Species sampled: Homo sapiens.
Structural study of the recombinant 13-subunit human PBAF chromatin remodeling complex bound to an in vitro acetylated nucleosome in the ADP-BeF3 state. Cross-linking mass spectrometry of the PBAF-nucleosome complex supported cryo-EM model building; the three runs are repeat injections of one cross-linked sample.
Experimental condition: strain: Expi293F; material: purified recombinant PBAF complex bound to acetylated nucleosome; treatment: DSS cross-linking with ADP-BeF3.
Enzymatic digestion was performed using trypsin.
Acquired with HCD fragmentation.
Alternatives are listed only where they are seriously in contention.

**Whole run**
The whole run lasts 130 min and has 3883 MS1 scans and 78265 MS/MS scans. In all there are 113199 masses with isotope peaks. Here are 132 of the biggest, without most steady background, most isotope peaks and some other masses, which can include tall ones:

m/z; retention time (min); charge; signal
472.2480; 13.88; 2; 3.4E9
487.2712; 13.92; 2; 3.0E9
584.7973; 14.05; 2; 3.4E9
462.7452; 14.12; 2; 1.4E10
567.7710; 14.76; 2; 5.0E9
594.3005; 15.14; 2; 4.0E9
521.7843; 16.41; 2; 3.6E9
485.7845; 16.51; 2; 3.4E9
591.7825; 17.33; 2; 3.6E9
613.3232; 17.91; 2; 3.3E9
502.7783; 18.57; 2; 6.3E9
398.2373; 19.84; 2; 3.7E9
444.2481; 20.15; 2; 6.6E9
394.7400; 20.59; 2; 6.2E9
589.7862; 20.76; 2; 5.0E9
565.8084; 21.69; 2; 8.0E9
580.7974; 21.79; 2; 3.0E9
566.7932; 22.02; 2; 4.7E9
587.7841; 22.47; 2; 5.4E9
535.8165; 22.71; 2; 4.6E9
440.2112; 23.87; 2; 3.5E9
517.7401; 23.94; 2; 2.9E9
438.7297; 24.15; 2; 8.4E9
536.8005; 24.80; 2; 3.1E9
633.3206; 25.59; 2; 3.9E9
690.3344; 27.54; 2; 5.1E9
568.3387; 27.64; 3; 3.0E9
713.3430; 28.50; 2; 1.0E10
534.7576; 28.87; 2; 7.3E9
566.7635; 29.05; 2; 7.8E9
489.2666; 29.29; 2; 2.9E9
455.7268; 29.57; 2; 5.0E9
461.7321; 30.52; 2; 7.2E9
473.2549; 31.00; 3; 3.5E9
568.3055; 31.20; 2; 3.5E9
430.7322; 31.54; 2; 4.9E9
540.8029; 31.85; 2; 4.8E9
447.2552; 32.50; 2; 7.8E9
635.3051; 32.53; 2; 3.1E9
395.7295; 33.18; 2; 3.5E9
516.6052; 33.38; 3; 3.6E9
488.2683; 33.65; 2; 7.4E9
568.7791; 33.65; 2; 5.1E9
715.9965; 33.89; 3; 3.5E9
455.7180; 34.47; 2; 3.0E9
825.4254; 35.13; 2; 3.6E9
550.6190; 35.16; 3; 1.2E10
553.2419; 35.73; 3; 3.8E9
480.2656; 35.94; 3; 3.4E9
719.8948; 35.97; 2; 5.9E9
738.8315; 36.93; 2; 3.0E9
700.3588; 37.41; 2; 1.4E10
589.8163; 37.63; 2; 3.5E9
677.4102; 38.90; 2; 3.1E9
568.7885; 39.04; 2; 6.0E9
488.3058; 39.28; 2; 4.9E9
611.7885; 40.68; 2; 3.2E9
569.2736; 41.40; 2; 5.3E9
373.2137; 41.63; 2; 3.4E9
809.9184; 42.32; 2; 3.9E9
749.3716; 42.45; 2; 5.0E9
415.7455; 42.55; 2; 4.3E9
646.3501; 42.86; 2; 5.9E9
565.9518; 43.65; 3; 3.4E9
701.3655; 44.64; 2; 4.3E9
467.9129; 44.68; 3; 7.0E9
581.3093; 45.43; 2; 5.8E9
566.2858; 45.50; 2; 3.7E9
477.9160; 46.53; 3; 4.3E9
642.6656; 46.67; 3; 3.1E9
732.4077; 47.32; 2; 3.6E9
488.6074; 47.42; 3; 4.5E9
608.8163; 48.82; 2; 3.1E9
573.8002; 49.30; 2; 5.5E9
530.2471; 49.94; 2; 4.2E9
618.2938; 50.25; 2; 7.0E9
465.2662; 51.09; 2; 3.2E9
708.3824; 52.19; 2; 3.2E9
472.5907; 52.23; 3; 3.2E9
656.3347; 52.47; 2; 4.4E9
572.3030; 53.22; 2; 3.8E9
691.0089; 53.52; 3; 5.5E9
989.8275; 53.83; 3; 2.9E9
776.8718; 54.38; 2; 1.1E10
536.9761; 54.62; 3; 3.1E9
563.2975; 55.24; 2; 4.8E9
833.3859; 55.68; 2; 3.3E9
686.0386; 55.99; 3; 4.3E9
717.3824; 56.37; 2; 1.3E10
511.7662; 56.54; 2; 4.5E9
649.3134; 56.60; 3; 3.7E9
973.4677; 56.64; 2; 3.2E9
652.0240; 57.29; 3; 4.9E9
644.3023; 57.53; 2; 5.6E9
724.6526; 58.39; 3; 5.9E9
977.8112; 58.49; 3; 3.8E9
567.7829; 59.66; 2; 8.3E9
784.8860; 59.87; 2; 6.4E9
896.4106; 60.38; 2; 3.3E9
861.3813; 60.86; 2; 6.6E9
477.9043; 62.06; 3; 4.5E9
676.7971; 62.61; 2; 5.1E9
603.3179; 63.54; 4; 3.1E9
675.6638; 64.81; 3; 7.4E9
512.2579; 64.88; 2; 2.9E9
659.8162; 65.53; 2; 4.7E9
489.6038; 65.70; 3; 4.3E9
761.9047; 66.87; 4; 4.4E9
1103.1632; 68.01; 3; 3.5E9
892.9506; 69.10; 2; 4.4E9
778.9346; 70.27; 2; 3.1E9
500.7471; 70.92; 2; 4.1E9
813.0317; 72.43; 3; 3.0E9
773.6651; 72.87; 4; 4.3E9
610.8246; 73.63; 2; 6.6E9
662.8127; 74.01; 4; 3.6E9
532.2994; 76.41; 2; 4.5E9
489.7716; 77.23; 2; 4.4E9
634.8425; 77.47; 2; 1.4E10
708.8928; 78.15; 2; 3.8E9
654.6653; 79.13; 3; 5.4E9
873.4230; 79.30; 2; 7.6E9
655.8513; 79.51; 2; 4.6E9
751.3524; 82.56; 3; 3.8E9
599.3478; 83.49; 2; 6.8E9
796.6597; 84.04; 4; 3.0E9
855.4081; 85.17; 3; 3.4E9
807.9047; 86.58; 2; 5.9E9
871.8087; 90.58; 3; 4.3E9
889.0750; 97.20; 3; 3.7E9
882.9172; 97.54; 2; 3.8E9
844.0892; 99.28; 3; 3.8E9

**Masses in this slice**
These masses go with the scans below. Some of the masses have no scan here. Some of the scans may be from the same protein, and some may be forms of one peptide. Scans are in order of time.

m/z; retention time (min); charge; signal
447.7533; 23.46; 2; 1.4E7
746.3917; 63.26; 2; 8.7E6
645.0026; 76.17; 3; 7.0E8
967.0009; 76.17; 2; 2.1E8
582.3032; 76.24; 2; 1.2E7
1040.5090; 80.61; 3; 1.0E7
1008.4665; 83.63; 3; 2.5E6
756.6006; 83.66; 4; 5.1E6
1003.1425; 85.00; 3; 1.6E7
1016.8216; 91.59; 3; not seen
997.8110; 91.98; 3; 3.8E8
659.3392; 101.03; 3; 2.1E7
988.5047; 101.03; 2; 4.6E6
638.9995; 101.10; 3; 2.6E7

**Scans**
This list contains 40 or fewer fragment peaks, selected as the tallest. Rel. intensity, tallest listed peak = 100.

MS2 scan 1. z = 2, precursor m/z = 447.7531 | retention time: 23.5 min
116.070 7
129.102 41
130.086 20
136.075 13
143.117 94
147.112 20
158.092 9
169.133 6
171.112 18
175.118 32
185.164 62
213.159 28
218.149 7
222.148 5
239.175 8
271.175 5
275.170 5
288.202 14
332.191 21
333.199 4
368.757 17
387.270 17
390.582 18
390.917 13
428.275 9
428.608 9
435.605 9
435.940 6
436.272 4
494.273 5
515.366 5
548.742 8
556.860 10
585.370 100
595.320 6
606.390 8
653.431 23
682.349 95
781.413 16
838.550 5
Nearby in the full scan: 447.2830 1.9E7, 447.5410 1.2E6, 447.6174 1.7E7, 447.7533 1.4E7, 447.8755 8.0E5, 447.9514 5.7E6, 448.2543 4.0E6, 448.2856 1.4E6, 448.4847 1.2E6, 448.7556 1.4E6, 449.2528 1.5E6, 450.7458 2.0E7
Peptide call: IVSTYGVR - confident
From: Bromodomain-containing protein 7 (BRD7, Q9NPI1)
Peak labels: 136.08 -> Imm-Y, 158.09 -> y1-NH3, 175.12 -> y1, 185.16 -> a2, 213.16 -> b2, 494.27 -> y4, 595.32 -> y5, 682.35 -> y6, 781.41 -> y7

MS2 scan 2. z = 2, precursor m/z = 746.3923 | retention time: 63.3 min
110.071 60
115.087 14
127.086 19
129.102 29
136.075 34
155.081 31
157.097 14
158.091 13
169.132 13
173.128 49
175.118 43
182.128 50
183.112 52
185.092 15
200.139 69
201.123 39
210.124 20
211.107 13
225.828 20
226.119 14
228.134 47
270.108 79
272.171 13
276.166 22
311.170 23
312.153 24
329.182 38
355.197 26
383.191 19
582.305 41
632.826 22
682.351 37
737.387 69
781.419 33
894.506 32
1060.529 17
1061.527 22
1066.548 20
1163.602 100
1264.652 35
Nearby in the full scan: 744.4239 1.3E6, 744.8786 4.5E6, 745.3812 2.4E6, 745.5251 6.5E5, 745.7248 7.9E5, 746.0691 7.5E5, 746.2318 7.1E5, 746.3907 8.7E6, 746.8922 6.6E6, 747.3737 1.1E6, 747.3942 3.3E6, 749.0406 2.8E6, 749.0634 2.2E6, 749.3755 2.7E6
Compared with scan 1, this peptide measures about 597.28 Da heavier. The peaks in common include that scan's y1, y6 and y7.
Peptide call: QVTPGDIVSTYGVR - confident
From: Bromodomain-containing protein 7 (BRD7, Q9NPI1)
Peak labels: 127.09 -> int PG-CO, 129.10 -> int GV-CO, 136.08 -> Imm-Y, 155.08 -> int PG, 157.10 -> int GV, 158.09 -> y1-NH3, 173.13 -> int VT-CO, 175.12 -> y1, 183.11 -> int VT-H2O, 200.14 -> a2, 201.12 -> int VT, 210.12 -> b2-H2O, 211.11 -> b2-NH3, 228.13 -> b2, 270.11 -> int PGD, 311.17 -> b3-H2O, 312.15 -> b3-NH3, 329.18 -> b3, 355.20 -> int VTPG, 383.19 -> int PGDI, 582.31 -> y11 2+, 632.83 -> y12 2+, 682.35 -> y6, 737.39 -> parent-H2O 2+, 781.42 -> y7, 894.51 -> y8, 1066.55 -> y10, 1163.60 -> y11, 1264.65 -> y12

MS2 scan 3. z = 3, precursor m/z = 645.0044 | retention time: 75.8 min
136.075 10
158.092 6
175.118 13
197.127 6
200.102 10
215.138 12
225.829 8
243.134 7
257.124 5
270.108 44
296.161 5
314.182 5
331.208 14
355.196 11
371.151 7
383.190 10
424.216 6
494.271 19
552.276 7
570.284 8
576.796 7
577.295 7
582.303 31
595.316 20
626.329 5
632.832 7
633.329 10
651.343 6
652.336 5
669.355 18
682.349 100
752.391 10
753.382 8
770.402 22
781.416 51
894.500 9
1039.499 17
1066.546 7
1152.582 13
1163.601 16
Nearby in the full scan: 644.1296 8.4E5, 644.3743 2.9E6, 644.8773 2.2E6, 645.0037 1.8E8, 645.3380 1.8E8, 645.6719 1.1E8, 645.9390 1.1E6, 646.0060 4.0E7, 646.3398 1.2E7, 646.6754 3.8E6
Against scan 2, this peptide measures about 441.22 Da heavier. The peaks in common include scan 2's y1, y6, y7, y8, y10, y11, y11 2+ and y12 2+. Moved by the same mass: that scan's b2 to 669.36 (b6 here), b3 to 770.40 (b7 here).
Peptide call: ELAQQVTPGDIVSTYGVR - confident
From: Bromodomain-containing protein 7 (BRD7, Q9NPI1)
Peak labels: 136.08 -> Imm-Y, 158.09 -> y1-NH3, 175.12 -> y1, 200.10 -> int AQ, 215.14 -> a2, 243.13 -> b2, 257.12 -> int QQ, 270.11 -> int PGD, 296.16 -> b3-H2O, 314.18 -> y3-NH3, 331.21 -> y3, 355.20 -> int VTPG, 383.19 -> int PGDI, 424.22 -> b4-H2O, 494.27 -> y4, 552.28 -> b5-H2O, 570.28 -> b5, 582.30 -> y11 2+, 595.32 -> y5, 632.83 -> y12 2+, 633.33 -> y12 2+ 13C, 651.34 -> b6-H2O, 669.36 -> b6, 682.35 -> y6, 752.39 -> b7-H2O, 753.38 -> b7-NH3, 770.40 -> b7, 781.42 -> y7, 894.50 -> y8, 1039.50 -> b10, 1066.55 -> y10, 1152.58 -> b11, 1163.60 -> y11

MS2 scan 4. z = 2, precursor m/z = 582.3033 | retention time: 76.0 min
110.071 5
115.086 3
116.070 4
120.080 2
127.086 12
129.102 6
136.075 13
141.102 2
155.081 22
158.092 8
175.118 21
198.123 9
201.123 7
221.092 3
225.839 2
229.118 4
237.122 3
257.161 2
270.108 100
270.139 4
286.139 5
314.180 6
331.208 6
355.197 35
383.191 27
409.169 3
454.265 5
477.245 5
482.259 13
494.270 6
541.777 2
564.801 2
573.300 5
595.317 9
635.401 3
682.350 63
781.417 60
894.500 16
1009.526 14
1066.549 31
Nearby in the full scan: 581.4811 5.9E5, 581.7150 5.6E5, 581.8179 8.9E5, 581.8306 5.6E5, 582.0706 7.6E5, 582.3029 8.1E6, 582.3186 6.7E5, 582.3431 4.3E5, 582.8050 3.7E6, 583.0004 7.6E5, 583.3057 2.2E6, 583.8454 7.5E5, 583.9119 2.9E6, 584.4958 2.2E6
Relative to scan 1, this peptide measures about 269.10 Da heavier. Shared peaks include scan 1's y1, y4, y5, y6 and y7. Moved by the same mass: that scan's b2 to 482.26 (b5 here).
Peptide call: PGDIVSTYGVR - confident
From: Bromodomain-containing protein 7 (BRD7, Q9NPI1)
Peak labels: 127.09 -> a2, 136.08 -> Imm-Y, 155.08 -> b2, 158.09 -> y1-NH3, 175.12 -> y1, 201.12 -> int DI-CO, 221.09 -> int YG, 229.12 -> int DI, 257.16 -> y2-NH3, 270.11 -> b3, 286.14 -> int GDI, 314.18 -> y3-NH3, 331.21 -> y3, 355.20 -> a4, 383.19 -> b4, 409.17 -> int STYG, 454.27 -> a5, 477.25 -> y4-NH3, 482.26 -> b5, 494.27 -> y4, 573.30 -> parent-H2O 2+, 595.32 -> y5, 682.35 -> y6, 781.42 -> y7, 894.50 -> y8, 1009.53 -> y9, 1066.55 -> y10

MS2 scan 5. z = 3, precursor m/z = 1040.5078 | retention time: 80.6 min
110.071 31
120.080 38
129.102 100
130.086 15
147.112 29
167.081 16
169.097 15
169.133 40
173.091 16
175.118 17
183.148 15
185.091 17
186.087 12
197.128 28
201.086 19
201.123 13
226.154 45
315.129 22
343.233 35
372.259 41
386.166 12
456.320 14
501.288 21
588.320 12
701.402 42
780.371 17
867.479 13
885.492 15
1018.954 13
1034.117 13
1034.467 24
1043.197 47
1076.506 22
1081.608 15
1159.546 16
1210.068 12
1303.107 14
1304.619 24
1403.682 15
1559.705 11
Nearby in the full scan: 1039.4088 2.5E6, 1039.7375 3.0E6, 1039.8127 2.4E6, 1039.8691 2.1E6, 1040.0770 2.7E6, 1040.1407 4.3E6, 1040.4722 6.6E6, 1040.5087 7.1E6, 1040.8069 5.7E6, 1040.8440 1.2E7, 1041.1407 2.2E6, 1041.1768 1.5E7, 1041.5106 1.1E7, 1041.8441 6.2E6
Peptide call: KAMGISIPSPVMENNFVDLTEDTEEPKK - fairly confident
From: Bromodomain-containing protein 7 (BRD7, Q9NPI1)
Peak labels: 120.08 -> Imm-F, 129.10 -> y1-H2O, 130.09 -> y1-NH3, 147.11 -> y1, 372.26 -> y3, 501.29 -> b5, 588.32 -> b6, 701.40 -> b7, 867.48 -> b9-H2O, 885.49 -> b9, 1076.51 -> y9, 1081.61 -> b11, 1210.07 -> y21 2+, 1304.62 -> y11, 1403.68 -> y12

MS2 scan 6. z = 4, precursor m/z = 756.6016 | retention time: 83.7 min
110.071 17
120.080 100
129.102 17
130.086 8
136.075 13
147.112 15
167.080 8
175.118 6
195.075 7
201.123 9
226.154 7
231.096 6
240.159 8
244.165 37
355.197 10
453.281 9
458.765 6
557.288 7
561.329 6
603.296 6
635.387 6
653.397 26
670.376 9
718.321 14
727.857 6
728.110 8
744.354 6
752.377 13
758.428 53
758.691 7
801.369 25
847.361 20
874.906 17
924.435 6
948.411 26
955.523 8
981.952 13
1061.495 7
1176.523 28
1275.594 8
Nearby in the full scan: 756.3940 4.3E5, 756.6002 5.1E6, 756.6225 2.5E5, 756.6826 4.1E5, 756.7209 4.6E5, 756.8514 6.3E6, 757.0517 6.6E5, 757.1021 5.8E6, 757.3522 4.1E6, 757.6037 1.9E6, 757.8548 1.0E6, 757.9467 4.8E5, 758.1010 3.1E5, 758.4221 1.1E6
Peptide call: KAM[Oxidation]GISIPSPVM[Oxidation]ENNFVDLTEDTEEPK - fairly confident
From: Bromodomain-containing protein 7 (BRD7, Q9NPI1)
Peak labels: 120.08 -> Imm-F, 129.10 -> y1-H2O, 130.09 -> y1-NH3, 147.11 -> y1, 201.12 -> int IS, 226.15 -> y2-H2O, 231.10 -> int TE, 244.17 -> y2, 355.20 -> y3-H2O, 453.28 -> b5-CH4SO, 603.30 -> y5, 653.40 -> b7-CH4SO, 718.32 -> y6, 744.35 -> b14 2+, 847.36 -> y7, 948.41 -> y8, 1061.50 -> y9, 1176.52 -> y10, 1275.59 -> y11

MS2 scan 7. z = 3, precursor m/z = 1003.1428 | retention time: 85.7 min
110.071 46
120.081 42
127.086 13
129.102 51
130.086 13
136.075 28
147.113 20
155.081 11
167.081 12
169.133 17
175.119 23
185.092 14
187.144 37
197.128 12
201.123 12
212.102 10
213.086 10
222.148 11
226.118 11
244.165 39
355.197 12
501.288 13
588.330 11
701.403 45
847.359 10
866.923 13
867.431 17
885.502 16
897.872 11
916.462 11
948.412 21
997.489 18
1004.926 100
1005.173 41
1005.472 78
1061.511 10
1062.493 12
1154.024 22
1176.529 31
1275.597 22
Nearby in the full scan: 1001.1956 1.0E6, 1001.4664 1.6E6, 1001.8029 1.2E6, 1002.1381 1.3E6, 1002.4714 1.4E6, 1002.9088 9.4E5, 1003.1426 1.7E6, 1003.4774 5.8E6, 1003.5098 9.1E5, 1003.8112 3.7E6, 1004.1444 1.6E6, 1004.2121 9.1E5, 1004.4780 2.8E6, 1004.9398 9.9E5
Compared with scan 6, this peptide measures about 15.97 Da lighter. Shared peaks include scan 6's y1, y2, y7, y8, y9, y10 and y11.
Peptide call: KAMGISIPSPVM[Oxidation]ENNFVDLTEDTEEPK - fairly confident
From: Bromodomain-containing protein 7 (BRD7, Q9NPI1)
Peak labels: 120.08 -> Imm-F, 129.10 -> y1-H2O, 130.09 -> y1-NH3, 147.11 -> y1, 167.08 -> int PS-H2O, 169.13 -> int PV-CO, 185.09 -> int PS, 197.13 -> int PV, 201.12 -> int IS, 244.17 -> y2, 355.20 -> y3-H2O, 501.29 -> b5, 701.40 -> b7, 847.36 -> y7, 866.92 -> b16 2+, 867.43 -> b16 2+ 13C, 885.50 -> b9, 916.46 -> b17 2+, 948.41 -> y8, 997.49 -> parent-NH3 3+, 1004.93 -> y17-NH3 2+, 1061.51 -> y9, 1154.02 -> y20 2+, 1176.53 -> y10, 1275.60 -> y11

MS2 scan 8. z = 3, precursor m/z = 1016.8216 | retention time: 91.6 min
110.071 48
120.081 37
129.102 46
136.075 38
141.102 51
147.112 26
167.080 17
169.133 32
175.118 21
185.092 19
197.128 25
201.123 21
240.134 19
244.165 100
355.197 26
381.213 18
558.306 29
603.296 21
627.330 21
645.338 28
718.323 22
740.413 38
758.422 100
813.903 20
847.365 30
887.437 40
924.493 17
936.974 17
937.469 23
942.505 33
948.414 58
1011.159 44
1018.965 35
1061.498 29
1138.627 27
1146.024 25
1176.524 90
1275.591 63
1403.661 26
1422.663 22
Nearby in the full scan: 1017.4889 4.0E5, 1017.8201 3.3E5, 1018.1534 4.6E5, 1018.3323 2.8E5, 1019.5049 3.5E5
Compared with scan 6, the neutral mass is about 25.07 Da heavier. Recurring here: that scan's y2, y5, y6, y7, y8, y9, y10 and y11.
Peptide call: [Carbamidomethyl]-KAMGISIPSPVMENNFVDLTEDTEEPK - tentative or KAM[Carbamidomethyl]GISIPSPVMENNFVDLTEDTEEPK - doubtful or K[Carbamidomethyl]AMGISIPSPVMENNFVDLTEDTEEPK - doubtful
The doubt is over which residue is modified.
From: Bromodomain-containing protein 7 (BRD7, Q9NPI1), if the peptide is right
Peak labels (first sequence): 120.08 -> b2-H2O 2+, 129.10 -> y1-H2O, 147.11 -> y1, 167.08 -> int PS-H2O, 169.13 -> int PV-CO, 185.09 -> int PS, 197.13 -> int PV, 201.12 -> int IS, 240.13 -> b2-NH3, 244.17 -> y2, 355.20 -> y3-H2O, 381.21 -> int PSPV, 558.31 -> b5, 603.30 -> y5, 627.33 -> b6-H2O, 645.34 -> b6, 718.32 -> y6, 740.41 -> b7-H2O, 758.42 -> b7, 813.90 -> b15 2+, 847.37 -> y7, 887.44 -> b16 2+, 924.49 -> b9-H2O, 936.97 -> b17 2+, 937.47 -> b17 2+ 13C, 942.51 -> b9, 948.41 -> y8, 1061.50 -> y9, 1138.63 -> b11, 1146.02 -> y20 2+, 1176.52 -> y10, 1275.59 -> y11, 1422.66 -> y12

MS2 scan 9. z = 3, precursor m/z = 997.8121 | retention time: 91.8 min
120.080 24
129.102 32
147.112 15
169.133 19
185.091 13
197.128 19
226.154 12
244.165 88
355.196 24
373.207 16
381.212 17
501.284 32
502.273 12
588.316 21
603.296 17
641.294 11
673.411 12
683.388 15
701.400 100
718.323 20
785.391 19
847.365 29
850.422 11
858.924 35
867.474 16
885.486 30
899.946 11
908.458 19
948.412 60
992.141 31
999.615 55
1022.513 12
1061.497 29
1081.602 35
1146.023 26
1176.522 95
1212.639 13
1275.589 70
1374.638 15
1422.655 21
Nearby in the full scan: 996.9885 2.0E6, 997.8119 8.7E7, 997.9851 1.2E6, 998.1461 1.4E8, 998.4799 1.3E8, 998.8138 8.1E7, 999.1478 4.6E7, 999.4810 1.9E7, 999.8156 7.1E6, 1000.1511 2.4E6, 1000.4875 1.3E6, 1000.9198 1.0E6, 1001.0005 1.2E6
Against scan 7, this peptide measures about 15.99 Da lighter. Recurring here: scan 7's b9, y1, y2, y7, y8, y9, y10 and y11. Shifted by that mass, divided by the ion's charge: that scan's b16 2+ to 858.92, b17 2+ to 908.46, y20 2+ to 1146.02.
Peptide call: KAMGISIPSPVMENNFVDLTEDTEEPK - confident
From: Bromodomain-containing protein 7 (BRD7, Q9NPI1)
Peak labels: 120.08 -> Imm-F, 129.10 -> y1-H2O, 147.11 -> y1, 169.13 -> int PV-CO, 185.09 -> int PS, 197.13 -> int PV, 226.15 -> y2-H2O, 244.17 -> y2, 355.20 -> y3-H2O, 373.21 -> y3, 381.21 -> int PSPV, 501.28 -> b5, 588.32 -> b6, 603.30 -> y5, 641.29 -> int PSPVME, 683.39 -> b7-H2O, 701.40 -> b7, 718.32 -> y6, 785.39 -> b15 2+, 847.37 -> y7, 858.92 -> b16 2+, 867.47 -> b9-H2O, 885.49 -> b9, 899.95 -> b17-NH3 2+, 908.46 -> b17 2+, 948.41 -> y8, 992.14 -> parent-NH3 3+, 1022.51 -> b19 2+, 1061.50 -> y9, 1081.60 -> b11, 1146.02 -> y20 2+, 1176.52 -> y10, 1212.64 -> b12, 1275.59 -> y11, 1374.64 -> b25 2+, 1422.66 -> y12

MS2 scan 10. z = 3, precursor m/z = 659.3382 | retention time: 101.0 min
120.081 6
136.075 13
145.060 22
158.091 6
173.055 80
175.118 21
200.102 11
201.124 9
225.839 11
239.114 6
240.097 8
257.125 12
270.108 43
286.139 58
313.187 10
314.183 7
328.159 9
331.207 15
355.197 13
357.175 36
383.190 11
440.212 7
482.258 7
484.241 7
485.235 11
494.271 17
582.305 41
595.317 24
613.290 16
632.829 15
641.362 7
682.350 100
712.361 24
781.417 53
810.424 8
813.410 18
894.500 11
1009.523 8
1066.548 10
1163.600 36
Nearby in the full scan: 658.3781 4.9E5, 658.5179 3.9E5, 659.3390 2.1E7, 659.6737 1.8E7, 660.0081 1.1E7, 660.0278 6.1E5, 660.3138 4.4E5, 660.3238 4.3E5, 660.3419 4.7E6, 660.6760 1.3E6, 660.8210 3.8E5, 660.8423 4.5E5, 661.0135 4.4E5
Against scan 3, the neutral mass is about 43.00 Da heavier. Shared peaks include scan 3's y5, y6, y7, y8, y10, y11, y11 2+ and y12 2+. Moved by the same mass: that scan's b2 to 286.14, b5 to 613.29, b6 to 712.36, b7 to 813.41.
Peptide call: [Carbamyl]-ELAQQVTPGDIVSTYGVR - fairly confident
From: Bromodomain-containing protein 7 (BRD7, Q9NPI1)
Peak labels: 136.08 -> Imm-Y, 145.06 -> a1, 158.09 -> y1-NH3, 173.06 -> b1, 175.12 -> y1, 200.10 -> int AQ, 201.12 -> int VT, 257.13 -> int QQ, 270.11 -> int PGD, 286.14 -> b2, 313.19 -> int LAQ, 314.18 -> y3-NH3, 328.16 -> int AQQ, 331.21 -> y3, 355.20 -> int VTPG, 357.18 -> b3, 383.19 -> int PGDI, 482.26 -> int PGDIV, 485.24 -> b4, 494.27 -> y4, 582.31 -> y11 2+, 595.32 -> y5, 613.29 -> b5, 632.83 -> y12 2+, 682.35 -> y6, 712.36 -> b6, 781.42 -> y7, 810.42 -> y15 2+, 813.41 -> b7, 894.50 -> y8, 1009.52 -> y9, 1066.55 -> y10, 1163.60 -> y11

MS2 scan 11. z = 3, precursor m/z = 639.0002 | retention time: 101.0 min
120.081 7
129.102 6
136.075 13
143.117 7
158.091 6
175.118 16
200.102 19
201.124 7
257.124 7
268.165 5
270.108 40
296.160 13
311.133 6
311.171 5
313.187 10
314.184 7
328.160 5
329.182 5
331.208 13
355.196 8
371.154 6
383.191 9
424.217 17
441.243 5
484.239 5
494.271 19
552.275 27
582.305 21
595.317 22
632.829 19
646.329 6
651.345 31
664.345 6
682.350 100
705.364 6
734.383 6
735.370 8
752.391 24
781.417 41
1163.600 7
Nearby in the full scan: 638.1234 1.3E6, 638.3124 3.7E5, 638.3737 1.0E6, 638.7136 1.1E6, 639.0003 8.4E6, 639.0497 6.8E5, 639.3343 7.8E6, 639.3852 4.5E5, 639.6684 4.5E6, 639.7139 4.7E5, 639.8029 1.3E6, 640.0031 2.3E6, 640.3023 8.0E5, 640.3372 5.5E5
Against scan 3, this peptide measures about 18.01 Da lighter. Shared peaks include scan 3's y3, y4, y5, y6, y7, y11, y11 2+ and y12 2+. Shifted by that mass: that scan's b5 to 552.28, b6 to 651.35, b7 to 752.39.
Peptide call: [Glu->pyro-Glu]-ELAQQVTPGDIVSTYGVR - leaning
From: Bromodomain-containing protein 7 (BRD7, Q9NPI1), if the peptide is right
Peak labels: 136.08 -> Imm-Y, 158.09 -> y1-NH3, 175.12 -> y1, 200.10 -> int AQ, 201.12 -> int VT, 257.12 -> int QQ, 268.17 -> a3, 270.11 -> int PGD, 296.16 -> b3, 311.17 -> int QVT-H2O, 313.19 -> int LAQ, 314.18 -> y3-NH3, 328.16 -> int AQQ, 329.18 -> int QVT, 331.21 -> y3, 355.20 -> int VTPG, 371.15 -> int TPGD, 383.19 -> int PGDI, 424.22 -> b4, 441.24 -> int LAQQ, 494.27 -> y4, 552.28 -> b5, 582.31 -> y11 2+, 595.32 -> y5, 632.83 -> y12 2+, 651.35 -> b6, 664.35 -> y6-H2O, 682.35 -> y6, 734.38 -> b7-H2O, 735.37 -> b7-NH3, 752.39 -> b7, 781.42 -> y7, 1163.60 -> y11

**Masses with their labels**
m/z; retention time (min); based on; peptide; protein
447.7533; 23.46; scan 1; IVSTYGVR; BRD7
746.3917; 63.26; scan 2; QVTPGDIVSTYGVR; BRD7
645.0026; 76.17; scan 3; ELAQQVTPGDIVSTYGVR; BRD7
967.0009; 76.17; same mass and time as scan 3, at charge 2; ELAQQVTPGDIVSTYGVR; BRD7
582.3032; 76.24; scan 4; PGDIVSTYGVR; BRD7
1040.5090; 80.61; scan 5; KAMGISIPSPVMENNFVDLTEDTEEPKK; BRD7
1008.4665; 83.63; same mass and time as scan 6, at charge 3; KAM[Oxidation]GISIPSPVM[Oxidation]ENNFVDLTEDTEEPK; BRD7
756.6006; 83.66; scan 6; KAM[Oxidation]GISIPSPVM[Oxidation]ENNFVDLTEDTEEPK; BRD7
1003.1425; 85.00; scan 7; KAMGISIPSPVM[Oxidation]ENNFVDLTEDTEEPK; BRD7
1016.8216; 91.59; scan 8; [Carbamidomethyl]-KAMGISIPSPVMENNFVDLTEDTEEPK (uncertain); BRD7, if the peptide is right
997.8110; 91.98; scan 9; KAMGISIPSPVMENNFVDLTEDTEEPK; BRD7
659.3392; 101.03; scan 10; [Carbamyl]-ELAQQVTPGDIVSTYGVR; BRD7
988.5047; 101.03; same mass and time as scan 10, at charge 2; [Carbamyl]-ELAQQVTPGDIVSTYGVR; BRD7
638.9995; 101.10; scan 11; [Glu->pyro-Glu]-ELAQQVTPGDIVSTYGVR (uncertain); BRD7, if the peptide is right

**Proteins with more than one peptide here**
- Scans 1, 2, 3, 4, 5, 6, 7, 9 and 10: 6 peptides of Bromodomain-containing protein 7 (BRD7, Q9NPI1). These scans cover residues 595-640 of its 651 residues. Scans 8 and 11 may belong here too.